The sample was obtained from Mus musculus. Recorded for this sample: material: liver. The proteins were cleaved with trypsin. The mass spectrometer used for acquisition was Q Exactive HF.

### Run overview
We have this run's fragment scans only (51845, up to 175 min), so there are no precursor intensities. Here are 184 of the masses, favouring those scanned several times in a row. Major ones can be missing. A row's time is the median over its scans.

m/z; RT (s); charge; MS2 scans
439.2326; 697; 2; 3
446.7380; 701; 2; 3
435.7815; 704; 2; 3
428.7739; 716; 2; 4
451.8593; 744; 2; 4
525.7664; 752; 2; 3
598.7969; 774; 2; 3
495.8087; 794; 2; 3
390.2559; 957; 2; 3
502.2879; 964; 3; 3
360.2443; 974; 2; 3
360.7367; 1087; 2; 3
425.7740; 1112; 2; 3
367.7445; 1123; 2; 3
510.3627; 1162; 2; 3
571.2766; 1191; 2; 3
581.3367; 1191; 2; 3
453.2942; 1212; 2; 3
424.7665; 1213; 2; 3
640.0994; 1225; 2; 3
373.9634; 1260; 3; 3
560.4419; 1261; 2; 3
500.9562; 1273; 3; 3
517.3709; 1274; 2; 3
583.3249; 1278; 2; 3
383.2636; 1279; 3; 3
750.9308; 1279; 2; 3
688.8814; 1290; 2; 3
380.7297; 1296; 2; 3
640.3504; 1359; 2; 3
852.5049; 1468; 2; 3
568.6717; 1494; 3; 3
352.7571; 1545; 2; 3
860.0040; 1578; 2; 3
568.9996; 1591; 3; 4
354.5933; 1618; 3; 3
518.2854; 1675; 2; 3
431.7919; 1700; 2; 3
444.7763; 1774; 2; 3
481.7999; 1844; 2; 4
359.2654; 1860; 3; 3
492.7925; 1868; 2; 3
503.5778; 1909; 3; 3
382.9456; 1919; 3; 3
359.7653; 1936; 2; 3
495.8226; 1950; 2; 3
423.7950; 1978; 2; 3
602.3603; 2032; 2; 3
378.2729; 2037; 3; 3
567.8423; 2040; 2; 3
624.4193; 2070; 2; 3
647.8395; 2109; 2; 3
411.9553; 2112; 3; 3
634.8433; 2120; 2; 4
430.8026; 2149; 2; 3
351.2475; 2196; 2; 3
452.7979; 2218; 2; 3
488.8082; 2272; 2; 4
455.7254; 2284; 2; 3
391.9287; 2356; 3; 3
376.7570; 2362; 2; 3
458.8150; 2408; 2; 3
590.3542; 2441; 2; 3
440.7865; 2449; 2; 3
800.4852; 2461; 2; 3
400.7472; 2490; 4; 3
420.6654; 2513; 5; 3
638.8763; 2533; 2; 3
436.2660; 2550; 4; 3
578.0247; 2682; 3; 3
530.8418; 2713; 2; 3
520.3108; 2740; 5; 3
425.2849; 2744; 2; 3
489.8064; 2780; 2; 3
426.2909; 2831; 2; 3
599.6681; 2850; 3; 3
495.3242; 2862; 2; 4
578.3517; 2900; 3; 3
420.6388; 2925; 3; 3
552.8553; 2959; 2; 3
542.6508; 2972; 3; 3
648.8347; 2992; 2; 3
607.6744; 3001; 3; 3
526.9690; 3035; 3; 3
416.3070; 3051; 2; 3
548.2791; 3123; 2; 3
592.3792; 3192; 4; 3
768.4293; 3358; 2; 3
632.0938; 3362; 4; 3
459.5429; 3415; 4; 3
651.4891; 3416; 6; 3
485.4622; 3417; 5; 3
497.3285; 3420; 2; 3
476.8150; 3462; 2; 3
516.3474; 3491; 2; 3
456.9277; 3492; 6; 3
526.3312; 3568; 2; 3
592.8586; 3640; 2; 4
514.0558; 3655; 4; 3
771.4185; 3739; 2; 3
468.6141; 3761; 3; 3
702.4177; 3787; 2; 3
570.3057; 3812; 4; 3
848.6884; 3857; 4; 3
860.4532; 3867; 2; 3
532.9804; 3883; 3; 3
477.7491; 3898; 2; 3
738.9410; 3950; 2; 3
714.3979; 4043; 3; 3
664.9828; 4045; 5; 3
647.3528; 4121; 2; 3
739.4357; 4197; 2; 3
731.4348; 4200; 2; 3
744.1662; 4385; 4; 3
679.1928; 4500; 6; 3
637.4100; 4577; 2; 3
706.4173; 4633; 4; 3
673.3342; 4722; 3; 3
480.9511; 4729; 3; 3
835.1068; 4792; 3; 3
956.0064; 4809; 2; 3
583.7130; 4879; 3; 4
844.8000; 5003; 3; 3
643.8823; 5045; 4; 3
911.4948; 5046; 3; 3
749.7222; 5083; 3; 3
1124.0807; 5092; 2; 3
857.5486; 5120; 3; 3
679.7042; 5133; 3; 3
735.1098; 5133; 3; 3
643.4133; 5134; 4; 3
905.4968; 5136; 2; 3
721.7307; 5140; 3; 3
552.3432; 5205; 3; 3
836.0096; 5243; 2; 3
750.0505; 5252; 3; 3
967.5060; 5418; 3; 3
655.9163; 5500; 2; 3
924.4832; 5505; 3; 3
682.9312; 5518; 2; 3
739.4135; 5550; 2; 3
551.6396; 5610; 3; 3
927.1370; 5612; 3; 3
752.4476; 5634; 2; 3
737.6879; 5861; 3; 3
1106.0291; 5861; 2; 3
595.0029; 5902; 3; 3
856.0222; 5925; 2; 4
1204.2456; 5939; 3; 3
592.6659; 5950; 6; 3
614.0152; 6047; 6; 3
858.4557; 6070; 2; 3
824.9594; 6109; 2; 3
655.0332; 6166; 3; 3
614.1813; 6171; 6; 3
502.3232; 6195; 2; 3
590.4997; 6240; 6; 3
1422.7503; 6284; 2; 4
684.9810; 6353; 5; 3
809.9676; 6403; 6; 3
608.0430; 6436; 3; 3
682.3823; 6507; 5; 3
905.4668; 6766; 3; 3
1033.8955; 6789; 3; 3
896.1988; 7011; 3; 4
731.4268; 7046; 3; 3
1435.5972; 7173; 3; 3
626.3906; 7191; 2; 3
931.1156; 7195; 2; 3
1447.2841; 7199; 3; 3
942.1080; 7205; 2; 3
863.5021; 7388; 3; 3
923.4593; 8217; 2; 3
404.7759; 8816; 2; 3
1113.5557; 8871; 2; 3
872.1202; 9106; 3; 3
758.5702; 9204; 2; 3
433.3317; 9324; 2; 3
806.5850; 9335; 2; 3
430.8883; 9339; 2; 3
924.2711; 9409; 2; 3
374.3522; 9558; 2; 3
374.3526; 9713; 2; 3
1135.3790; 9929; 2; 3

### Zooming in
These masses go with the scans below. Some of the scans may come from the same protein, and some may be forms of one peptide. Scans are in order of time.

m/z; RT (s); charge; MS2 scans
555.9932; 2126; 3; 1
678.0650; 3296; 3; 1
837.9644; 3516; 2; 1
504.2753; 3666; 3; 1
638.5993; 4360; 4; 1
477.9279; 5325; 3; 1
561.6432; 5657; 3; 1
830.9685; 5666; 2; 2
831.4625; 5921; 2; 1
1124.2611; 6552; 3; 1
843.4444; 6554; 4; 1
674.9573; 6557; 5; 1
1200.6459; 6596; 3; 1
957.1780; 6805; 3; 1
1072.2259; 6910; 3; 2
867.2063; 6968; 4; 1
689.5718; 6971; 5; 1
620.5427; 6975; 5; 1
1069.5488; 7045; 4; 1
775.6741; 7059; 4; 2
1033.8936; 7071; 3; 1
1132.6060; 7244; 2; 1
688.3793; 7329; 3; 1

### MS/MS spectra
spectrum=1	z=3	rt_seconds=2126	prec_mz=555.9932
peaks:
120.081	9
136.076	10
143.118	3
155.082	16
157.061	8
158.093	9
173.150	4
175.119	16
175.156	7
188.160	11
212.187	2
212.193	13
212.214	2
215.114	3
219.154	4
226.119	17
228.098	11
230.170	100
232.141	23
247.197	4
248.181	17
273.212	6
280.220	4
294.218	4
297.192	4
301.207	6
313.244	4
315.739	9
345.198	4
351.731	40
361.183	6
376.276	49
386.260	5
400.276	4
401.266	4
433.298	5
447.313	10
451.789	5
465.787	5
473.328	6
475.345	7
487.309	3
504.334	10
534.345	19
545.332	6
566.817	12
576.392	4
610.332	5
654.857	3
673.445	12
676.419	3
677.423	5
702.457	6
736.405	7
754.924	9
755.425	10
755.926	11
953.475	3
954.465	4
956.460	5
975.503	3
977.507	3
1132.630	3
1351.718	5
Proposed peptides:
* [+229.1629]-K[+229.1629]DVESDSAK[+229.1629] [99%]
Source protein: Protein disulfide-isomerase (P4hb, P09103)
Annotated peaks: 230.17 [tag ion]; 294.22 [b1++]; 351.73 [b2++]; 376.28 [y1]; 401.27 [b3++]; 447.31 [y2]; 465.79 [b4++]; 534.35 [y3]; 566.82 [b6++]; 610.33 [b7++]; 702.46 [b2]; 736.41 [y5]; 1132.63 [b6]

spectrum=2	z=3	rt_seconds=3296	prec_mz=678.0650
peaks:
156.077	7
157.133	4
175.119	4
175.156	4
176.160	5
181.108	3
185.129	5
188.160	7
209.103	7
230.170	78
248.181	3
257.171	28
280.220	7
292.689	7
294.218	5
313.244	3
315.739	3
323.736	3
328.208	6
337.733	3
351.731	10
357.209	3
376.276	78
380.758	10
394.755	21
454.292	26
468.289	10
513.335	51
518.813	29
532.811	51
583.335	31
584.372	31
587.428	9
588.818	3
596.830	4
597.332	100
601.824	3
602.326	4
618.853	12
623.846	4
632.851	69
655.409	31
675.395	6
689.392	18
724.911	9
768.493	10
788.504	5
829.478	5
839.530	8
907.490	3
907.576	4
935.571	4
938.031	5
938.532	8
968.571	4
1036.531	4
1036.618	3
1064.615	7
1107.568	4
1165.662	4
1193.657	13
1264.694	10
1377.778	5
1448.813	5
Proposed peptides:
* [+229.1629]-K[+229.1629]SNFEEALAAHK[+229.1629] [99%]
Source protein: Protein disulfide-isomerase (P4hb, P09103)
Annotated peaks: 157.13 [internal-AL-CO]; 181.11 [internal-AH-CO]; 185.13 [internal-AL]; 209.10 [internal-AH]; 230.17 [tag ion]; 257.17 [y2++]; 292.69 [y3++]; 294.22 [b1++]; 328.21 [y4++]; 337.73 [b2++]; 376.28 [y1]; 394.76 [b3++]; 468.29 [b4++]; 513.34 [y2]; 532.81 [b5++]; 584.37 [y3]; 587.43 [b1]; 588.82 [b6-NH3++]; 597.33 [b6++]; 623.85 [b7-H2O++]; 632.85 [b7++]; 655.41 [y4]; 689.39 [b8++]; 724.91 [b9++]; 768.49 [y5]; 788.50 [b3]; 839.53 [y6]; 907.58 [a4]; 935.57 [b4]; 968.57 [y7]; 1036.62 [a5]; 1064.62 [b5]; 1165.66 [a6]; 1193.66 [b6]; 1264.69 [b7]; 1377.78 [b8]; 1448.81 [b9]

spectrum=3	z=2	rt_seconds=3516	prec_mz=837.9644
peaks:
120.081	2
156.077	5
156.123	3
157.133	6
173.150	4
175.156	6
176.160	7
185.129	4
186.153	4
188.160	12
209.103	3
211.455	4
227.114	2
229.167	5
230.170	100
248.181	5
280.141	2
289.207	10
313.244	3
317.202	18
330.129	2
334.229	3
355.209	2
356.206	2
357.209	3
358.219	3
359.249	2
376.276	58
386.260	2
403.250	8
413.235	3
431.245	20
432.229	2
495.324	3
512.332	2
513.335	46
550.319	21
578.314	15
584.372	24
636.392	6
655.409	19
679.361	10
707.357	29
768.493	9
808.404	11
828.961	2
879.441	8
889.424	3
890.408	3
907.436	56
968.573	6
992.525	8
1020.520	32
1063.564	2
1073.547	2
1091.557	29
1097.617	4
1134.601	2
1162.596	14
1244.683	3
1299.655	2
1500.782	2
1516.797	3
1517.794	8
Against scan 2, this peptide measures about 357.26 Da lighter. Shared peaks include that scan's y1, y2, y3, y4, y5 and y7. Shifted by that mass: scan 2's b3 to 431.25 (b2 here), b4 to 578.31 (b3 here), b5 to 707.36 (b4 here), b7 to 907.44 (b6 here), b8 to 1020.52 (b7 here).
Proposed peptides:
* [+229.1629]-SNFEEALAAHK[+229.1629] [99%]
Source protein: Protein disulfide-isomerase (P4hb, P09103)
Annotated peaks: 120.08 [immonium F]; 157.13 [internal-AL-CO]; 185.13 [internal-AL]; 209.10 [internal-AH]; 230.17 [tag ion]; 280.14 [internal-AAH]; 289.21 [a1]; 317.20 [b1]; 330.13 [internal-EEA]; 359.25 [y1-NH3]; 376.28 [y1]; 403.25 [a2]; 413.24 [b2-H2O]; 431.25 [b2]; 495.32 [y2-H2O]; 513.34 [y2]; 550.32 [a3]; 578.31 [b3]; 584.37 [y3]; 655.41 [y4]; 679.36 [a4]; 707.36 [b4]; 768.49 [y5]; 828.96 [p-H2O++]; 879.44 [a6]; 889.42 [b6-H2O]; 890.41 [b6-NH3]; 907.44 [b6]; 968.57 [y7]; 992.53 [a7]; 1020.52 [b7]; 1063.56 [a8]; 1073.55 [b8-H2O]; 1091.56 [b8]; 1097.62 [y8]; 1134.60 [a9]; 1162.60 [b9]; 1244.68 [y9]; 1299.66 [b10]

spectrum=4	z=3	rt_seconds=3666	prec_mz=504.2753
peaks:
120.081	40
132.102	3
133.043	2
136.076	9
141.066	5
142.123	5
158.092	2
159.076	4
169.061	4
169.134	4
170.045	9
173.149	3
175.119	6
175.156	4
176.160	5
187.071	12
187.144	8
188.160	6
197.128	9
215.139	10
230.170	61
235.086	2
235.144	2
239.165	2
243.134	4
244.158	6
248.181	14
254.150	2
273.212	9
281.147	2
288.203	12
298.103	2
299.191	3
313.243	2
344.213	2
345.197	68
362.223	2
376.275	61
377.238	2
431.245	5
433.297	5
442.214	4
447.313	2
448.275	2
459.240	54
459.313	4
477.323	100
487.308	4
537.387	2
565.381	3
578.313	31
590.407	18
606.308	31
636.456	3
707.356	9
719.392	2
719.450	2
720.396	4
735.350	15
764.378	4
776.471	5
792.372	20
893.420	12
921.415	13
Proposed peptides:
* [+229.1629]-N[+0.9840]NFEGEITK[+229.1629] [80%]
* [+229.1629]-NN[+0.9840]FEGEITK[+229.1629] [15%]
Source protein: Protein disulfide-isomerase (P4hb, P09103)
Annotated peaks under the best match: 120.08 [immonium F]; 159.08 [internal-EG-CO]; 169.06 [internal-EG-H2O]; 187.07 [internal-EG]; 187.14 [internal-IT-CO]; 197.13 [internal-IT-H2O]; 215.14 [internal-IT]; 230.17 [tag ion]; 239.17 [y2++]; 243.13 [internal-EI]; 345.20 [b1]; 376.28 [y1]; 431.25 [a2]; 442.21 [b2-NH3]; 459.24 [b2]; 459.31 [y2-H2O]; 477.32 [y2]; 578.31 [a3]; 590.41 [y3]; 606.31 [b3]; 707.36 [a4]; 719.45 [y4]; 735.35 [b4]; 764.38 [a5]; 776.47 [y5]; 792.37 [b5]; 893.42 [a6]; 921.42 [b6]

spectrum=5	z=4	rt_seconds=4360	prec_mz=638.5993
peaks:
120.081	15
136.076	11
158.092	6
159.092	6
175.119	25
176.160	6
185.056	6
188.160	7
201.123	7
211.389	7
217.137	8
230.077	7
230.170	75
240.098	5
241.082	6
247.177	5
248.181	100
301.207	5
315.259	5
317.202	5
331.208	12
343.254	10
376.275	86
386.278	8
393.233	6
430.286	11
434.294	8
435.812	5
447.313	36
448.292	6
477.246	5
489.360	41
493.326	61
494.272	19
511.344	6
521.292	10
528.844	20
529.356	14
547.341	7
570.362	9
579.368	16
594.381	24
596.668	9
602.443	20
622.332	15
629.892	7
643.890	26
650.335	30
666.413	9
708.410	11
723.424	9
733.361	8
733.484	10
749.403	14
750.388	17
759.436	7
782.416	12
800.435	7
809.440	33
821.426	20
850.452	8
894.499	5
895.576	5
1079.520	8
Proposed peptides:
* [+229.1629]-LAK[+229.1629]VDATEESDLAQQYGVR [99%]
Source protein: Protein disulfide-isomerase (P4hb, P09103)
Annotated peaks: 136.08 [immonium Y]; 158.09 [y1-NH3]; 175.12 [y1]; 230.17 [tag ion]; 315.26 [a1]; 331.21 [y3]; 343.25 [b1]; 386.28 [b3++]; 435.81 [b4++]; 477.25 [y4-NH3]; 493.33 [b5++]; 494.27 [y4]; 528.84 [b6++]; 570.36 [b7-H2O++]; 579.37 [b7++]; 622.33 [y5]; 643.89 [b8++]; 708.41 [b9++]; 733.36 [y6-NH3]; 750.39 [y6]; 800.44 [b11-H2O++]; 809.44 [b11++]; 821.43 [y7]

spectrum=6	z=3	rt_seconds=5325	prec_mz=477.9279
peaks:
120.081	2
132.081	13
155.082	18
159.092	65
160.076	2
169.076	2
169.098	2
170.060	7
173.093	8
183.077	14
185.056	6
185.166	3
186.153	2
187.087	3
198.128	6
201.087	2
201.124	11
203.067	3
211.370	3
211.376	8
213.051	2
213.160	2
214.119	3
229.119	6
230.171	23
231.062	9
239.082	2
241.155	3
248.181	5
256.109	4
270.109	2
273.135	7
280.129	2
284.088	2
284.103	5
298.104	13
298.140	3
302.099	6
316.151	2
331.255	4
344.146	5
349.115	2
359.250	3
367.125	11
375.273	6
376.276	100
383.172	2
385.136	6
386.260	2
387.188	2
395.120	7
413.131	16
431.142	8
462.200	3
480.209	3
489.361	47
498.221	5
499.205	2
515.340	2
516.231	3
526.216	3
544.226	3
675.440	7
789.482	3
Proposed peptides:
* EADDIVNWLK[+229.1629] [99%]
Source protein: Protein disulfide-isomerase (P4hb, P09103)
Annotated peaks: 159.09 [immonium W]; 173.09 [a2]; 183.08 [b2-H2O]; 185.17 [internal-IV-CO]; 201.09 [b2]; 201.12 [internal-DI-CO]; 203.07 [internal-DD-CO]; 213.16 [internal-IV]; 214.12 [internal-VN]; 229.12 [internal-DI]; 230.17 [tag ion]; 231.06 [internal-DD]; 298.10 [b3-H2O]; 302.10 [internal-ADD]; 344.15 [internal-DDI]; 359.25 [y1-NH3]; 376.28 [y1]; 413.13 [b4-H2O]; 431.14 [b4]; 489.36 [y2]; 516.23 [a5]; 526.22 [b5-H2O]; 544.23 [b5]; 675.44 [y3]; 789.48 [y4]

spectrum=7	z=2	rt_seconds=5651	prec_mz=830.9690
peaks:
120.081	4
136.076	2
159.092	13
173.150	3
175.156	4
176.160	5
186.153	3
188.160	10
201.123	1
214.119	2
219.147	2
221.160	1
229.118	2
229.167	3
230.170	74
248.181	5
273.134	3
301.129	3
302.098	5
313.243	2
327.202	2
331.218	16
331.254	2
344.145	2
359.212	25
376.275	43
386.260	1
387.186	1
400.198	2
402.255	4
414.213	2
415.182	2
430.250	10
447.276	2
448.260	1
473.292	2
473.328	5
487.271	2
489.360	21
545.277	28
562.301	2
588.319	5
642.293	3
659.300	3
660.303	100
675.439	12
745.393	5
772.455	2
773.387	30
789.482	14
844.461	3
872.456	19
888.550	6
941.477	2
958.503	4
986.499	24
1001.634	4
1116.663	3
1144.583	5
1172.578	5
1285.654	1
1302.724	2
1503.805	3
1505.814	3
Compared with scan 6, this peptide measures about 229.16 Da heavier. The peaks in common include that scan's y1, y2, y3 and y4. Moved by the same mass: scan 6's b2 to 430.25, b4 to 660.30, b5 to 773.39.
Proposed peptides:
* [+229.1629]-EADDIVNWLK[+229.1629] [99%]
Source protein: Protein disulfide-isomerase (P4hb, P09103)
Annotated peaks: 159.09 [immonium W]; 201.12 [internal-DI-CO]; 214.12 [internal-VN]; 229.12 [internal-DI]; 230.17 [tag ion]; 273.13 [internal-NW-CO]; 301.13 [internal-NW]; 302.10 [internal-ADD]; 327.20 [internal-IVN]; 331.22 [a1]; 344.15 [internal-DDI]; 359.21 [b1]; 376.28 [y1]; 400.20 [internal-VNW]; 402.26 [a2]; 414.21 [internal-NWL]; 415.18 [internal-ADDI]; 430.25 [b2]; 489.36 [y2]; 545.28 [b3]; 642.29 [b4-H2O]; 660.30 [b4]; 675.44 [y3]; 745.39 [a5]; 772.46 [y4-NH3]; 773.39 [b5]; 789.48 [y4]; 844.46 [a6]; 872.46 [b6]; 888.55 [y5]; 958.50 [a7]; 986.50 [b7]; 1001.63 [y6]; 1116.66 [y7]; 1144.58 [a8]; 1172.58 [b8]; 1285.65 [b9]; 1302.72 [y9]

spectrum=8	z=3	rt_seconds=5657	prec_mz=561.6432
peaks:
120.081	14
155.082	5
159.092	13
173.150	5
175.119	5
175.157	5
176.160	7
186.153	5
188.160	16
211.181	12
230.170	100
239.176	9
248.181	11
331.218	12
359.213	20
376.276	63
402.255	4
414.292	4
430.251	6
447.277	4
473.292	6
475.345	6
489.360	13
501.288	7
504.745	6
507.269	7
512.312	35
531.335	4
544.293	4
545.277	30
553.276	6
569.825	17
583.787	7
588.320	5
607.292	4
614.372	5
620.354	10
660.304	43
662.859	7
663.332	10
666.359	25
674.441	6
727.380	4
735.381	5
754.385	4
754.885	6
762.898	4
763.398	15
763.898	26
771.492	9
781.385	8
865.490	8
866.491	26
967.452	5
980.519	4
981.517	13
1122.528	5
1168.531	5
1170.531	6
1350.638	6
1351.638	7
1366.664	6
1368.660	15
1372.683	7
Proposed peptides: not identified

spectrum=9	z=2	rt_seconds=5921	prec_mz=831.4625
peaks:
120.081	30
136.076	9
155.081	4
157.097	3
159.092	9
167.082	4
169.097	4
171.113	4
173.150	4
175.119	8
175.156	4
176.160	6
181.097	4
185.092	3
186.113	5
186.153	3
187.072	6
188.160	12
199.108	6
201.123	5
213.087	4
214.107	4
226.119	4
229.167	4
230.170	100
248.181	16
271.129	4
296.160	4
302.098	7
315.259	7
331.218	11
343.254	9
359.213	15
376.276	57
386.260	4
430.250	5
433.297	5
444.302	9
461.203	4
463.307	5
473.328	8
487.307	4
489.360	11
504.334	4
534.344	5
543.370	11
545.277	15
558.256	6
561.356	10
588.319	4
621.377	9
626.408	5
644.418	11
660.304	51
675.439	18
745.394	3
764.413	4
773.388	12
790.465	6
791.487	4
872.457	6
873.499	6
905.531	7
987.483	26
Compared with scan 7, this peptide measures about 0.99 Da heavier. Shared peaks include scan 7's b2, b3, b4, b5, b6, y1, y2 and y3. Shifted by that mass: scan 7's b7 to 987.48, y4 to 790.47.
Proposed peptides:
* [+229.1629]-EADDIVN[+0.9840]WLK[+229.1629] [99%]
Source protein: Protein disulfide-isomerase (P4hb, P09103)
Annotated peaks: 159.09 [immonium W]; 230.17 [tag ion]; 302.10 [internal-ADD]; 331.22 [a1]; 359.21 [b1]; 376.28 [y1]; 430.25 [b2]; 489.36 [y2]; 545.28 [b3]; 660.30 [b4]; 675.44 [y3]; 745.39 [a5]; 773.39 [b5]; 790.47 [y4]; 872.46 [b6]; 987.48 [b7]

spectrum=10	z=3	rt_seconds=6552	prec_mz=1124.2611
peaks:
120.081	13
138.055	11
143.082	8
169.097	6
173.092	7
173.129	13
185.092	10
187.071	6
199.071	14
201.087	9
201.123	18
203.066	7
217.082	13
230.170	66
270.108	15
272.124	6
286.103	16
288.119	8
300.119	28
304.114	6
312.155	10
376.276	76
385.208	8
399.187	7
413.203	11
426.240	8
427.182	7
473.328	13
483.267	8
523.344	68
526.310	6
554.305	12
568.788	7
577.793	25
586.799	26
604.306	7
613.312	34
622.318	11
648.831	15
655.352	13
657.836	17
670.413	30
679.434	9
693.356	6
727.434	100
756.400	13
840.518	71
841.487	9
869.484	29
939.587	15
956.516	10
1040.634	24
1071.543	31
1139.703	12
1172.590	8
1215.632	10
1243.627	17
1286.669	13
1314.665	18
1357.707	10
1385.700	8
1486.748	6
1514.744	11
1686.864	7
Proposed peptides:
* RTGPAATTLSDTAAAESLVDSSEVTVIGFFK[+229.1629] [99%]
Source protein: Protein disulfide-isomerase (P4hb, P09103)
Annotated peaks: 120.08 [immonium F]; 143.08 [internal-AA]; 169.10 [internal-PA]; 173.09 [internal-AT]; 173.13 [internal-LS-CO]; 199.07 [internal-DT-H2O]; 201.09 [internal-AE]; 201.12 [internal-LS]; 203.07 [internal-SD]; 217.08 [internal-DT]; 230.17 [tag ion]; 270.11 [internal-DTA-H2O]; 272.12 [internal-AAE]; 286.10 [internal-SDT-H2O]; 288.12 [internal-DTA]; 304.11 [internal-SDT]; 376.28 [y1]; 426.24 [b9-H2O++]; 483.27 [b5]; 523.34 [y2]; 526.31 [a6]; 554.31 [b6]; 577.79 [b12-H2O++]; 586.80 [b12++]; 613.31 [b13-H2O++]; 622.32 [b13++]; 648.83 [b14-H2O++]; 655.35 [b7]; 657.84 [b14++]; 670.41 [y3]; 693.36 [b15++]; 727.43 [y4]; 756.40 [b8]; 840.52 [y5]; 841.49 [a9]; 869.48 [b9]; 939.59 [y6]; 956.52 [b10]; 1040.63 [y7]; 1071.54 [b11]; 1139.70 [y8]; 1172.59 [b12]; 1215.63 [a13]; 1243.63 [b13]; 1286.67 [a14]; 1314.67 [b14]; 1357.71 [a15]; 1385.70 [b15]; 1486.75 [a16]; 1514.74 [b16]

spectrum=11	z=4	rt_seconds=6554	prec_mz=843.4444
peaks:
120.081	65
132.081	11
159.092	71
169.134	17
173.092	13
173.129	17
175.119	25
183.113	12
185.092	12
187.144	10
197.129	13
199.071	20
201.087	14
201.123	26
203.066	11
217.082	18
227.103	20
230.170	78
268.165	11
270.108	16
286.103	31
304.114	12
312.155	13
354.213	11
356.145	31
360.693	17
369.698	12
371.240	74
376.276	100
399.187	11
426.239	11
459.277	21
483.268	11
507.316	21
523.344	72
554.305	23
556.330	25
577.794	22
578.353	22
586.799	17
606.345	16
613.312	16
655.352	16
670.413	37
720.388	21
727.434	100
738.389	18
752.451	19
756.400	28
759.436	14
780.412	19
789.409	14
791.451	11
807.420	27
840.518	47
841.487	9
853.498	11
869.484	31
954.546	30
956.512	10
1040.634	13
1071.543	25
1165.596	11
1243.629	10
Same neutral mass as scan 10, at another charge and at about the same time. Recurring here: scan 10's b12++, b13, y1, y2, y3, y4, y5 and y7.
Proposed peptides:
* RTGPAATTLSDTAAAESLVDSSEVTVIGFFK[+229.1629] [99%]
Source protein: Protein disulfide-isomerase (P4hb, P09103)
Annotated peaks: 120.08 [immonium F]; 173.09 [internal-AT]; 173.13 [internal-LS-CO]; 183.11 [internal-LS-H2O]; 199.07 [internal-DT-H2O]; 201.09 [internal-AE]; 201.12 [internal-LS]; 203.07 [internal-SD]; 217.08 [internal-DT]; 230.17 [tag ion]; 286.10 [internal-SDT-H2O]; 304.11 [internal-SDT]; 369.70 [b8-H2O++]; 376.28 [y1]; 426.24 [b9-H2O++]; 483.27 [b5]; 523.34 [y2]; 554.31 [b6]; 577.79 [b12-H2O++]; 586.80 [b12++]; 613.31 [b13-H2O++]; 655.35 [b7]; 670.41 [y3]; 727.43 [y4]; 738.39 [b8-H2O]; 756.40 [b8]; 840.52 [y5]; 841.49 [a9]; 869.48 [b9]; 956.51 [b10]; 1040.63 [y7]; 1071.54 [b11]; 1243.63 [b13]

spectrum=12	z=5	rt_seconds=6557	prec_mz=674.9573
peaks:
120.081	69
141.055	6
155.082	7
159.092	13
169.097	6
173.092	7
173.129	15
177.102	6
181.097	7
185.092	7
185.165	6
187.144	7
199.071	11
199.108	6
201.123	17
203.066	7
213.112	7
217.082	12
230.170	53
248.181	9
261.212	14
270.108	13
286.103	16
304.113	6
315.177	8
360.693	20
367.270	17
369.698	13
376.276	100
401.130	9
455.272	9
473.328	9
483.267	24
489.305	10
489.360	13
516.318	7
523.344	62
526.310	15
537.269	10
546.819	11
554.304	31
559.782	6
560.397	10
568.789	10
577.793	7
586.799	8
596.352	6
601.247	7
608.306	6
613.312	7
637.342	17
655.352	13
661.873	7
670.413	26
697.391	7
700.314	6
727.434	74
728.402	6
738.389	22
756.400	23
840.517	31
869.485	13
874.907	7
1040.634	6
The same neutral mass as scan 11, at another charge and at about the same time. The peaks in common include scan 11's b9, b12++, y1, y2, y3, y4, y5 and y7.
Proposed peptides:
* RTGPAATTLSDTAAAESLVDSSEVTVIGFFK[+229.1629] [90%]
Source protein: Protein disulfide-isomerase (P4hb, P09103)
Annotated peaks: 120.08 [immonium F]; 155.08 [internal-GP]; 169.10 [internal-PA]; 173.09 [internal-AT]; 173.13 [internal-LS-CO]; 199.07 [internal-DT-H2O]; 201.12 [internal-LS]; 203.07 [internal-SD]; 217.08 [internal-DT]; 230.17 [tag ion]; 286.10 [internal-SDT-H2O]; 304.11 [internal-SDT]; 315.18 [b3]; 369.70 [b8-H2O++]; 376.28 [y1]; 455.27 [a5]; 483.27 [b5]; 523.34 [y2]; 526.31 [a6]; 554.30 [b6]; 577.79 [b12-H2O++]; 586.80 [b12++]; 613.31 [b13-H2O++]; 637.34 [b7-H2O]; 655.35 [b7]; 670.41 [y3]; 727.43 [y4]; 728.40 [a8]; 738.39 [b8-H2O]; 756.40 [b8]; 840.52 [y5]; 869.49 [b9]; 1040.63 [y7]

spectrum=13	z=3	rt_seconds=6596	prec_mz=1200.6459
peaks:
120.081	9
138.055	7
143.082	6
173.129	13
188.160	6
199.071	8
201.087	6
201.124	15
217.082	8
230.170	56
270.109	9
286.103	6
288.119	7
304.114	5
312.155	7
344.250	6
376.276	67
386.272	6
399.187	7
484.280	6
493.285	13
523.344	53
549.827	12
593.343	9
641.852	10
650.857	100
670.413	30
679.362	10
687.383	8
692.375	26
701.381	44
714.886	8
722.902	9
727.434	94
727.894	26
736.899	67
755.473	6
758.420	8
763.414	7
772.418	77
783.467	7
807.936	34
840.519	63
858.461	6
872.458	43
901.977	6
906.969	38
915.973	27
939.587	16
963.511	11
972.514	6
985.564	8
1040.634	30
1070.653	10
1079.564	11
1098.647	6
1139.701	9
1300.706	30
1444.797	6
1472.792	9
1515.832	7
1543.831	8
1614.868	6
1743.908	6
Against scan 10, this peptide measures about 229.15 Da heavier. The peaks in common include that scan's y1, y2, y3, y4, y5, y6, y7 and y8. Shifted by that mass, divided by the ion's charge: that scan's b6 to 783.47, b8 to 985.56, b9 to 1098.65, b11 to 1300.71, b12++ to 701.38.
Proposed peptides:
* [+229.1629]-RTGPAATTLSDTAAAESLVDSSEVTVIGFFK[+229.1629] [99%]
Source protein: Protein disulfide-isomerase (P4hb, P09103)
Annotated peaks: 120.08 [immonium F]; 143.08 [internal-AA]; 173.13 [internal-LS-CO]; 199.07 [internal-DT-H2O]; 201.09 [internal-AE]; 201.12 [internal-LS]; 217.08 [internal-DT]; 230.17 [tag ion]; 270.11 [internal-DTA-H2O]; 286.10 [internal-SDT-H2O]; 288.12 [internal-DTA]; 304.11 [internal-SDT]; 376.28 [y1]; 386.27 [b1]; 484.28 [b8-H2O++]; 493.29 [b8++]; 523.34 [y2]; 549.83 [b9++]; 593.34 [b10++]; 641.85 [b11-H2O++]; 650.86 [b11++]; 670.41 [y3]; 692.38 [b12-H2O++]; 701.38 [b12++]; 727.43 [y4]; 727.89 [b13-H2O++]; 736.90 [b13++]; 755.47 [a6]; 763.41 [b14-H2O++]; 772.42 [b14++]; 783.47 [b6]; 807.94 [b15++]; 840.52 [y5]; 872.46 [b16++]; 906.97 [b17-H2O++]; 915.97 [b17++]; 939.59 [y6]; 963.51 [b18-H2O++]; 972.51 [b18++]; 985.56 [b8]; 1040.63 [y7]; 1070.65 [a9]; 1079.56 [b20++]; 1098.65 [b9]; 1139.70 [y8]; 1300.71 [b11]; 1444.80 [a13]; 1472.79 [b13]; 1515.83 [a14]; 1543.83 [b14]; 1614.87 [b15]; 1743.91 [b16]

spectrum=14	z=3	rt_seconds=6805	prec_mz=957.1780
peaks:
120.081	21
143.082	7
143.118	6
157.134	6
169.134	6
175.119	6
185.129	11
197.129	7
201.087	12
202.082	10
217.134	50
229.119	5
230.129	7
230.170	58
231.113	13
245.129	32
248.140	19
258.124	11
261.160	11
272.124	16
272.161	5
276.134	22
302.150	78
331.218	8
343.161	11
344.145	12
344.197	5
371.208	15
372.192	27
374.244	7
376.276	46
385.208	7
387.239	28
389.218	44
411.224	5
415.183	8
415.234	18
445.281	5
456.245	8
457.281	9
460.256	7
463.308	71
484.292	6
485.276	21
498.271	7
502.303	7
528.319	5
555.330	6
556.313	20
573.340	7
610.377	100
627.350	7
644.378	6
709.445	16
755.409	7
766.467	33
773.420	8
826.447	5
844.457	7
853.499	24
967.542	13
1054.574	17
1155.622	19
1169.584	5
Proposed peptides:
* QFLLAAEAIDDIPFGITSNSGVFSK[+229.1629] [99%]
Source protein: Protein disulfide-isomerase (P4hb, P09103)
Annotated peaks: 120.08 [immonium F]; 143.08 [internal-AA]; 157.13 [internal-LA-CO]; 185.13 [internal-LA]; 201.09 [internal-AE]; 202.08 [internal-SN]; 217.13 [internal-PF-CO]; 229.12 [internal-ID]; 230.17 [tag ion]; 245.13 [internal-PF]; 248.14 [a2]; 258.12 [b2-H2O]; 261.16 [internal-FL]; 272.12 [internal-AAE]; 272.16 [internal-GIT]; 276.13 [b2]; 302.15 [internal-PFG]; 343.16 [internal-AAEA]; 344.15 [internal-IDD]; 371.21 [b3-H2O]; 372.19 [b3-NH3]; 374.24 [internal-FLL]; 376.28 [y1]; 385.21 [internal-LAAE]; 389.22 [b3]; 415.18 [internal-AIDD]; 415.23 [internal-IPFG]; 445.28 [internal-FLLA]; 463.31 [y2]; 484.29 [b4-H2O]; 485.28 [b4-NH3]; 502.30 [b4]; 555.33 [b5-H2O]; 556.31 [b5-NH3]; 573.34 [b5]; 610.38 [y3]; 627.35 [b6-NH3]; 644.38 [b6]; 709.45 [y4]; 755.41 [b7-H2O]; 766.47 [y5]; 773.42 [b7]; 826.45 [b8-H2O]; 844.46 [b8]; 853.50 [y6]; 967.54 [y7]; 1054.57 [y8]; 1155.62 [y9]; 1169.58 [b11-H2O]

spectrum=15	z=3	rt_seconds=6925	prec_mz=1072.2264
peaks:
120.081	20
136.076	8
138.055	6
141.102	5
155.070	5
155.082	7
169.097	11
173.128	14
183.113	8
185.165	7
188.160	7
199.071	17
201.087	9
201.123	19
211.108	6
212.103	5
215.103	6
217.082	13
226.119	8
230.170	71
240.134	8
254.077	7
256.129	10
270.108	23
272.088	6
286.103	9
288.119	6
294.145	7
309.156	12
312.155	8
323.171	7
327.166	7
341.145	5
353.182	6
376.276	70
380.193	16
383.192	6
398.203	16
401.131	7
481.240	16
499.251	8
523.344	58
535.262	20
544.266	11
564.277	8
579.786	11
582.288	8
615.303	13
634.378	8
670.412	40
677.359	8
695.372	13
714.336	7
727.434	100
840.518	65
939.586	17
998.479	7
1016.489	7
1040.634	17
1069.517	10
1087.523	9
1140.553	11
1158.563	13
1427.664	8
Against scan 11, the neutral mass is about 156.09 Da lighter. Recurring here: that scan's y1, y2, y3, y4, y5 and y7. Shifted by that mass: that scan's b6 to 398.20 (b5 here), b7 to 499.25 (b6 here), b13 to 1087.52 (b12 here).
Proposed peptides:
* TGPAATTLSDTAAAESLVDSSEVTVIGFFK[+229.1629] [90%]
Source protein: Protein disulfide-isomerase (P4hb, P09103)
Annotated peaks: 120.08 [immonium F]; 141.10 [internal-PA-CO]; 155.08 [internal-GP]; 169.10 [internal-PA]; 173.13 [internal-LS-CO]; 183.11 [internal-LS-H2O]; 199.07 [internal-DT-H2O]; 201.09 [internal-AE]; 201.12 [internal-LS]; 215.10 [internal-VD]; 217.08 [internal-DT]; 226.12 [internal-GPA]; 230.17 [tag ion]; 240.13 [internal-PAA]; 256.13 [b3]; 270.11 [internal-DTA-H2O]; 288.12 [internal-DTA]; 309.16 [b4-H2O]; 327.17 [b4]; 376.28 [y1]; 380.19 [b5-H2O]; 398.20 [b5]; 481.24 [b6-H2O]; 499.25 [b6]; 523.34 [y2]; 582.29 [b7-H2O]; 670.41 [y3]; 695.37 [b8-H2O]; 727.43 [y4]; 840.52 [y5]; 939.59 [y6]; 998.48 [b11-H2O]; 1016.49 [b11]; 1040.63 [y7]; 1069.52 [b12-H2O]; 1087.52 [b12]; 1140.55 [b13-H2O]; 1158.56 [b13]; 1427.66 [b16-H2O]

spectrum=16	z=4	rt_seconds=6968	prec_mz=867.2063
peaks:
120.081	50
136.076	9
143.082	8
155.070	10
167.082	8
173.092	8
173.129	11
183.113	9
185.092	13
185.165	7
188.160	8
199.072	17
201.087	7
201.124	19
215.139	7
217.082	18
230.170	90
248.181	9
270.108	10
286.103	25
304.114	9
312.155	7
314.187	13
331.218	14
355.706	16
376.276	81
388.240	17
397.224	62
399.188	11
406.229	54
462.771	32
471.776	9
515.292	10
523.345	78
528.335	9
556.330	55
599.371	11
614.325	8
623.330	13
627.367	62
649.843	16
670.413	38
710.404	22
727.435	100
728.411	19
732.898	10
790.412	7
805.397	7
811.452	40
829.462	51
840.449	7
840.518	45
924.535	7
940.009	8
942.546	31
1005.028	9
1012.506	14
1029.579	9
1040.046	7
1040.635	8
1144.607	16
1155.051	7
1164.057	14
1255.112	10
Compared with scan 15, this peptide measures about 251.14 Da heavier. Shared peaks include that scan's y1, y2, y3, y4, y5 and y7.
Proposed peptides:
* [+229.1629]-TGPAATTLSDTAAAESLVDSSEVTVIGFFK[+229.1629] and a sodium ion in place of a proton (+21.982 Da), position not fixed by the fragments [90%]
Source protein: Protein disulfide-isomerase (P4hb, P09103)
Annotated peaks: 120.08 [immonium F]; 143.08 [internal-AA]; 173.09 [internal-AT]; 173.13 [internal-LS-CO]; 183.11 [internal-LS-H2O]; 199.07 [internal-DT-H2O]; 201.09 [internal-AE]; 201.12 [internal-LS]; 215.14 [internal-TL]; 217.08 [internal-DT]; 230.17 [tag ion]; 286.10 [internal-SDT-H2O]; 304.11 [internal-SDT]; 331.22 [b1]; 355.71 [y4-NH3++]; 376.28 [y1]; 388.24 [b2]; 523.35 [y2]; 528.34 [a4]; 556.33 [b4]; 599.37 [a5]; 627.37 [b5]; 670.41 [y3]; 710.40 [b6-H2O]; 727.44 [y4]; 728.41 [b6]; 790.41 [y12++]; 811.45 [b7-H2O]; 829.46 [b7]; 840.52 [y5]; 924.54 [b8-H2O]; 940.01 [y15++]; 942.55 [b8]; 1029.58 [b9]; 1040.05 [y17++]; 1040.64 [y7]; 1144.61 [b10]

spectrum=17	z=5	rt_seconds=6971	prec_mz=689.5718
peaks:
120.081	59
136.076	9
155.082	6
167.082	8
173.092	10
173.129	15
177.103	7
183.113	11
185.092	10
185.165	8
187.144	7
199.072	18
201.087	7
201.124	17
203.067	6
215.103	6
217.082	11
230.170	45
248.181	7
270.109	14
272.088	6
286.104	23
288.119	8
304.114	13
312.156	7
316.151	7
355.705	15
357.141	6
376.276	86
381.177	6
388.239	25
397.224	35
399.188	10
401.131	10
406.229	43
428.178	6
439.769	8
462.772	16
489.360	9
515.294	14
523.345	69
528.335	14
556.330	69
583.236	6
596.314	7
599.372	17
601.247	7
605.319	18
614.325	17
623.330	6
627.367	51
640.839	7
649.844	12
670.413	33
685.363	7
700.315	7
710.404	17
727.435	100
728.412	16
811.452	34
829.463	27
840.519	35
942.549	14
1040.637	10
Against scan 15, the neutral mass is about 229.17 Da heavier. Shared peaks include scan 15's y1, y2, y3, y4, y5 and y7. Shifted by that mass: that scan's b4 to 556.33, b5 to 627.37, b6 to 728.41.
Proposed peptides:
* [+229.1629]-TGPAATTLSDTAAAESLVDSSEVTVIGFFK[+229.1629] [90%]
Source protein: Protein disulfide-isomerase (P4hb, P09103)
Annotated peaks: 120.08 [immonium F]; 155.08 [internal-GP]; 173.09 [internal-AT]; 173.13 [internal-LS-CO]; 183.11 [internal-LS-H2O]; 199.07 [internal-DT-H2O]; 201.09 [internal-AE]; 201.12 [internal-LS]; 203.07 [internal-SD]; 215.10 [internal-VD]; 217.08 [internal-DT]; 230.17 [tag ion]; 270.11 [internal-DTA-H2O]; 286.10 [internal-SDT-H2O]; 288.12 [internal-DTA]; 304.11 [internal-SDT]; 316.15 [internal-LSD]; 355.71 [y4-NH3++]; 376.28 [y1]; 388.24 [b2]; 523.35 [y2]; 528.34 [a4]; 556.33 [b4]; 599.37 [a5]; 627.37 [b5]; 670.41 [y3]; 710.40 [b6-H2O]; 727.44 [y4]; 728.41 [b6]; 811.45 [b7-H2O]; 829.46 [b7]; 840.52 [y5]; 942.55 [b8]; 1040.64 [y7]

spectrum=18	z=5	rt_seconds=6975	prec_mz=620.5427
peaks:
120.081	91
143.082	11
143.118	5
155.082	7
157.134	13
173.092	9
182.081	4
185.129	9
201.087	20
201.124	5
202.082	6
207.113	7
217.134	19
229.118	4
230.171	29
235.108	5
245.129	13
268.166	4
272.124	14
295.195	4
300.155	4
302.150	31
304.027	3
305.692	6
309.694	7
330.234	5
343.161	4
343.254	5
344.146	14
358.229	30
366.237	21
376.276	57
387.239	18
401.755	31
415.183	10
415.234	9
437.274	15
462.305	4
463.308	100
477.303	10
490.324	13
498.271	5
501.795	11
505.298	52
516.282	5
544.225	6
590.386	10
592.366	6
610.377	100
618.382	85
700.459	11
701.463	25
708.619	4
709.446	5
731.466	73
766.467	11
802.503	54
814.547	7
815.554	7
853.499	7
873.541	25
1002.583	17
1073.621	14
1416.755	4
Compared with scan 14, this peptide measures about 229.16 Da heavier. Shared peaks include scan 14's y1, y2, y3, y4, y5 and y6. Moved by the same mass: scan 14's b2 to 505.30, b3 to 618.38, b4 to 731.47, b5 to 802.50, b6 to 873.54.
Proposed peptides:
* [+229.1629]-QFLLAAEAIDDIPFGITSNSGVFSK[+229.1629] [99%]
Source protein: Protein disulfide-isomerase (P4hb, P09103)
Annotated peaks: 120.08 [immonium F]; 143.08 [internal-AA]; 157.13 [internal-LA-CO]; 173.09 [internal-AE-CO]; 185.13 [internal-LA]; 201.09 [internal-AE]; 201.12 [internal-ID-CO]; 202.08 [internal-SN]; 207.11 [internal-FS-CO]; 217.13 [internal-PF-CO]; 229.12 [internal-ID]; 230.17 [tag ion]; 235.11 [internal-FS]; 245.13 [internal-PF]; 272.12 [internal-AAE]; 300.16 [internal-AID]; 302.15 [internal-PFG]; 305.69 [y3++]; 330.23 [a1]; 343.16 [internal-AAEA]; 344.15 [internal-IDD]; 358.23 [b1]; 376.28 [y1]; 415.18 [internal-AIDD]; 415.23 [internal-IPFG]; 463.31 [y2]; 477.30 [a2]; 505.30 [b2]; 516.28 [internal-PFGIT]; 590.39 [a3]; 592.37 [y3-H2O]; 610.38 [y3]; 618.38 [b3]; 709.45 [y4]; 731.47 [b4]; 766.47 [y5]; 802.50 [b5]; 853.50 [y6]; 873.54 [b6]; 1002.58 [b7]; 1073.62 [b8]; 1416.76 [b11]

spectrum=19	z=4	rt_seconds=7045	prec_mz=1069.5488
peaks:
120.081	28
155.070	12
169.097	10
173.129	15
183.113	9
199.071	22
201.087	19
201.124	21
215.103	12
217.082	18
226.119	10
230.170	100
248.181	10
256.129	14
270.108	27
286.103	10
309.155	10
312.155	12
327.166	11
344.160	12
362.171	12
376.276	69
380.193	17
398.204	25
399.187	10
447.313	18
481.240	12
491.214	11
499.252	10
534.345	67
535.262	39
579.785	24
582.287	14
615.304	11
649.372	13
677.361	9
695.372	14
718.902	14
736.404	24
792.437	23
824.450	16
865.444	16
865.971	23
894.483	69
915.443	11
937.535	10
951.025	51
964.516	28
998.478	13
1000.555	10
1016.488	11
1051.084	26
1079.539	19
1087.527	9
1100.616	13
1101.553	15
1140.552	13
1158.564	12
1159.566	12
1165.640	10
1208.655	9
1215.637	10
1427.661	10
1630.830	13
Against scan 15, the neutral mass is about 1060.51 Da heavier. The peaks in common include that scan's b3, b4, b5, b6, b11, b12, b13 and y1.
Proposed peptides:
* TGPAATTLSDTAAAESLVDSSEVTVIGFFK[+229.1629]DVESDSAK[+229.1629] [99%]
Source protein: Protein disulfide-isomerase (P4hb, P09103)
Annotated peaks: 120.08 [immonium F]; 169.10 [internal-PA]; 173.13 [internal-LS-CO]; 183.11 [internal-LS-H2O]; 199.07 [internal-DT-H2O]; 201.09 [internal-AE]; 201.12 [internal-LS]; 215.10 [internal-VD]; 217.08 [internal-DT]; 226.12 [internal-GPA]; 230.17 [tag ion]; 256.13 [b3]; 309.16 [b4-H2O]; 327.17 [b4]; 376.28 [y1]; 380.19 [b5-H2O]; 398.20 [b5]; 447.31 [y2]; 481.24 [b6-H2O]; 499.25 [b6]; 534.35 [y3]; 582.29 [b7-H2O]; 649.37 [y4]; 695.37 [b8-H2O]; 718.90 [y9++]; 736.40 [y5]; 792.44 [y10++]; 865.44 [y6]; 865.97 [y11++]; 894.48 [y12++]; 915.44 [b10]; 951.03 [y13++]; 964.52 [y7]; 998.48 [b11-H2O]; 1000.56 [y14++]; 1016.49 [b11]; 1051.08 [y15++]; 1079.54 [y8]; 1087.53 [b12]; 1100.62 [y16++]; 1140.55 [b13-H2O]; 1158.56 [b13]; 1159.57 [b13 M+1]; 1208.66 [y18++]; 1427.66 [b16-H2O]

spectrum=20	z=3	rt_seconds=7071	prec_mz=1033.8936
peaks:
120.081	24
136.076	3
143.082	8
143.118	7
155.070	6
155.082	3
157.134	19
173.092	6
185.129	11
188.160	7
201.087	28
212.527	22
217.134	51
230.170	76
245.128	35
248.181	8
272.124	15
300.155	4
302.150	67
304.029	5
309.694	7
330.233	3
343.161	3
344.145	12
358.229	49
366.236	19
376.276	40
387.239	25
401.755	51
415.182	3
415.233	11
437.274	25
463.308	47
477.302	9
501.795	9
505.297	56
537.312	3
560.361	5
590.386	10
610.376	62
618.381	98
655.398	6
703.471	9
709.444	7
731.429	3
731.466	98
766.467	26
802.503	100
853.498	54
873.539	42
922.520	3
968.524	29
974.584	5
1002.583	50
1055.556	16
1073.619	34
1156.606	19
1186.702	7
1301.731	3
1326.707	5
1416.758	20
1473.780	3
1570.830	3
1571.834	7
Against scan 18, this peptide measures about 0.98 Da heavier. Recurring here: that scan's b8, b11, y1, y2, y3, y4, y5 and y6.
Proposed peptides:
* [+229.1629]-QFLLAAEAIDDIPFGITSN[+0.9840]SGVFSK[+229.1629] [99%]
Source protein: Protein disulfide-isomerase (P4hb, P09103)
Annotated peaks: 120.08 [immonium F]; 143.08 [internal-AA]; 157.13 [internal-LA-CO]; 173.09 [internal-AE-CO]; 185.13 [internal-LA]; 201.09 [internal-AE]; 217.13 [internal-PF-CO]; 230.17 [tag ion]; 245.13 [internal-PF]; 272.12 [internal-AAE]; 300.16 [internal-AID]; 302.15 [internal-PFG]; 330.23 [a1]; 343.16 [internal-AAEA]; 344.15 [internal-IDD]; 358.23 [b1]; 376.28 [y1]; 415.18 [internal-AIDD]; 415.23 [internal-IPFG]; 463.31 [y2]; 477.30 [a2]; 505.30 [b2]; 590.39 [a3]; 610.38 [y3]; 618.38 [b3]; 703.47 [a4]; 709.44 [y4]; 731.47 [b4]; 766.47 [y5]; 802.50 [b5]; 853.50 [y6]; 873.54 [b6]; 968.52 [y7]; 974.58 [a7]; 1002.58 [b7]; 1055.56 [y8]; 1073.62 [b8]; 1156.61 [y9]; 1186.70 [b9]; 1301.73 [b10]; 1326.71 [y11]; 1416.76 [b11]; 1473.78 [y12]; 1570.83 [y13]

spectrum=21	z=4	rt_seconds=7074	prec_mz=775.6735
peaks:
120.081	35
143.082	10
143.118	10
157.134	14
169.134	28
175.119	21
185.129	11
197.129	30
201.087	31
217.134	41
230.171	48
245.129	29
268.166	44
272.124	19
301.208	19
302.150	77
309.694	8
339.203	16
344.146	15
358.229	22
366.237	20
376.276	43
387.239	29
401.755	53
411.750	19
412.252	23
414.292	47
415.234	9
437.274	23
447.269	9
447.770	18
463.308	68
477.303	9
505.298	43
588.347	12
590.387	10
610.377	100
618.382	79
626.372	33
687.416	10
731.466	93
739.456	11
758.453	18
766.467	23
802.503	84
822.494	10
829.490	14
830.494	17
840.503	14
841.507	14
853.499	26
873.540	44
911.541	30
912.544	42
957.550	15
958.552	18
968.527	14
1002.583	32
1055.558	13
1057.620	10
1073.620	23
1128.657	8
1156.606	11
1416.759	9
The same neutral mass as scan 20, at another charge and at about the same time. Recurring here: scan 20's y1, y2, y3, y5, y6, y7, y8 and y9.
Proposed peptides:
* [+229.1629]-QFLLAAEAIDDIPFGITSN[+0.9840]SGVFSK[+229.1629] [99%]
Source protein: Protein disulfide-isomerase (P4hb, P09103)
Annotated peaks: 120.08 [immonium F]; 143.08 [internal-AA]; 157.13 [internal-LA-CO]; 185.13 [internal-LA]; 201.09 [internal-AE]; 217.13 [internal-PF-CO]; 230.17 [tag ion]; 245.13 [internal-PF]; 272.12 [internal-AAE]; 302.15 [internal-PFG]; 344.15 [internal-IDD]; 358.23 [b1]; 376.28 [y1]; 415.23 [internal-IPFG]; 463.31 [y2]; 477.30 [a2]; 505.30 [b2]; 590.39 [a3]; 610.38 [y3]; 618.38 [b3]; 731.47 [b4]; 766.47 [y5]; 802.50 [b5]; 853.50 [y6]; 873.54 [b6]; 968.53 [y7]; 1002.58 [b7]; 1055.56 [y8]; 1073.62 [b8]; 1156.61 [y9]; 1416.76 [b11]

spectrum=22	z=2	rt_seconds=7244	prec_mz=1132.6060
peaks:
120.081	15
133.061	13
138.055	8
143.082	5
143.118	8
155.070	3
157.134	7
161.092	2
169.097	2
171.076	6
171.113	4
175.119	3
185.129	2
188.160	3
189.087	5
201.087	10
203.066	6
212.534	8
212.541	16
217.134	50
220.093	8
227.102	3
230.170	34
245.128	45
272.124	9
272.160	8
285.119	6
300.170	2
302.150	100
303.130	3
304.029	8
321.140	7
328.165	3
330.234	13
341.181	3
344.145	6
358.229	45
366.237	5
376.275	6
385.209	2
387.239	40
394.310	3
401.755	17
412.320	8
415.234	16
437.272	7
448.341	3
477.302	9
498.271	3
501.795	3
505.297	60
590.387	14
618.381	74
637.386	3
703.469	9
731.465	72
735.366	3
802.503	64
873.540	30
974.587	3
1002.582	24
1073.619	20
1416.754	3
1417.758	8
Compared with scan 18, this peptide measures about 834.48 Da lighter. Recurring here: that scan's b2, b3, b4, b5, b6, b7, b8 and b11.
Proposed peptides:
* [+229.1629]-QFLLAAEAIDDIPFGITSN [99%]
Source protein: Protein disulfide-isomerase (P4hb, P09103)
Annotated peaks: 120.08 [immonium F]; 133.06 [y1]; 143.08 [internal-AA]; 143.12 [internal-GI-CO]; 157.13 [internal-LA-CO]; 161.09 [internal-TS-CO]; 171.08 [internal-TS-H2O]; 171.11 [internal-GI]; 185.13 [internal-LA]; 189.09 [internal-TS]; 201.09 [internal-AE]; 203.07 [y2-NH3]; 217.13 [internal-PF-CO]; 220.09 [y2]; 230.17 [tag ion]; 245.13 [internal-PF]; 272.12 [internal-AAE]; 272.16 [internal-GIT]; 302.15 [internal-PFG]; 303.13 [y3-H2O]; 321.14 [y3]; 330.23 [a1]; 344.15 [internal-IDD]; 358.23 [b1]; 385.21 [internal-LAAE]; 415.23 [internal-IPFG]; 477.30 [a2]; 505.30 [b2]; 590.39 [a3]; 618.38 [b3]; 703.47 [a4]; 731.47 [b4]; 735.37 [y7]; 802.50 [b5]; 873.54 [b6]; 974.59 [a7]; 1002.58 [b7]; 1073.62 [b8]; 1416.75 [b11]

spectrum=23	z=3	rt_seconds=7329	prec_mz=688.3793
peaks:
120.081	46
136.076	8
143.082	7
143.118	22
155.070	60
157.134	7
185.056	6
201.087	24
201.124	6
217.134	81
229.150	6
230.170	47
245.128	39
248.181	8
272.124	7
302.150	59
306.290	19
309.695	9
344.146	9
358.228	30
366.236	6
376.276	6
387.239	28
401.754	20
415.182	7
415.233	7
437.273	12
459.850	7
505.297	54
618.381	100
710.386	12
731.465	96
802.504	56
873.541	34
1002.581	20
Compared with scan 22, this peptide measures about 201.08 Da lighter. Recurring here: scan 22's b1, b2, b3, b4, b5, b6 and b7.
Proposed peptides:
* [+229.1629]-QFLLAAEAIDDIPFGIT [90%]
Source protein: Protein disulfide-isomerase (P4hb, P09103)
Annotated peaks: 120.08 [immonium F]; 143.08 [internal-AA]; 201.09 [internal-AE]; 217.13 [internal-PF-CO]; 230.17 [tag ion]; 245.13 [internal-PF]; 272.12 [internal-AAE]; 302.15 [internal-PFG]; 344.15 [internal-IDD]; 358.23 [b1]; 415.18 [internal-AIDD]; 415.23 [internal-IPFG]; 505.30 [b2]; 618.38 [b3]; 731.47 [b4]; 802.50 [b5]; 873.54 [b6]; 1002.58 [b7]

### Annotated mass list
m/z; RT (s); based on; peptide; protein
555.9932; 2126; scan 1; [+229.1629]-K[+229.1629]DVESDSAK[+229.1629]; P4hb
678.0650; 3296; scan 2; [+229.1629]-K[+229.1629]SNFEEALAAHK[+229.1629]; P4hb
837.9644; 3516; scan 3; [+229.1629]-SNFEEALAAHK[+229.1629]; P4hb
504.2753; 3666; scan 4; [+229.1629]-N[+0.9840]NFEGEITK[+229.1629] (site uncertain); P4hb
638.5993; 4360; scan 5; [+229.1629]-LAK[+229.1629]VDATEESDLAQQYGVR; P4hb
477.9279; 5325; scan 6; EADDIVNWLK[+229.1629]; P4hb
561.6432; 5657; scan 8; unknown; -
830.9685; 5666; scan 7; [+229.1629]-EADDIVNWLK[+229.1629]; P4hb
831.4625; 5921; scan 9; [+229.1629]-EADDIVN[+0.9840]WLK[+229.1629]; P4hb
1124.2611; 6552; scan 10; RTGPAATTLSDTAAAESLVDSSEVTVIGFFK[+229.1629]; P4hb
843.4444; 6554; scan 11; RTGPAATTLSDTAAAESLVDSSEVTVIGFFK[+229.1629]; P4hb
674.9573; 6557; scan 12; RTGPAATTLSDTAAAESLVDSSEVTVIGFFK[+229.1629]; P4hb
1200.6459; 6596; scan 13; [+229.1629]-RTGPAATTLSDTAAAESLVDSSEVTVIGFFK[+229.1629]; P4hb
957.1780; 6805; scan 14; QFLLAAEAIDDIPFGITSNSGVFSK[+229.1629]; P4hb
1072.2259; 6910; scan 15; TGPAATTLSDTAAAESLVDSSEVTVIGFFK[+229.1629]; P4hb
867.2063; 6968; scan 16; [+229.1629]-TGPAATTLSDTAAAESLVDSSEVTVIGFFK[+229.1629] plus a sodium ion in place of a proton (+21.982 Da), site not determined; P4hb
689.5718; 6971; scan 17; [+229.1629]-TGPAATTLSDTAAAESLVDSSEVTVIGFFK[+229.1629]; P4hb
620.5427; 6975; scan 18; [+229.1629]-QFLLAAEAIDDIPFGITSNSGVFSK[+229.1629]; P4hb
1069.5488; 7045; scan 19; TGPAATTLSDTAAAESLVDSSEVTVIGFFK[+229.1629]DVESDSAK[+229.1629]; P4hb
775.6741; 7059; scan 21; [+229.1629]-QFLLAAEAIDDIPFGITSN[+0.9840]SGVFSK[+229.1629]; P4hb
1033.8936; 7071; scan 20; [+229.1629]-QFLLAAEAIDDIPFGITSN[+0.9840]SGVFSK[+229.1629]; P4hb
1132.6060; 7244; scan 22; [+229.1629]-QFLLAAEAIDDIPFGITSN; P4hb
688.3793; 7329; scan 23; [+229.1629]-QFLLAAEAIDDIPFGIT; P4hb

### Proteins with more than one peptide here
- Scans 1, 2, 3, 4, 5, 6, 7, 9, 10, 11, 12, 13, 14, 15, 16, 17, 18, 19, 20, 21, 22 and 23: 12 peptides of Protein disulfide-isomerase (P4hb, P09103). These scans cover residues 33-44, 81-99, 123-132, 134-197 and 216-224 of its 509 residues.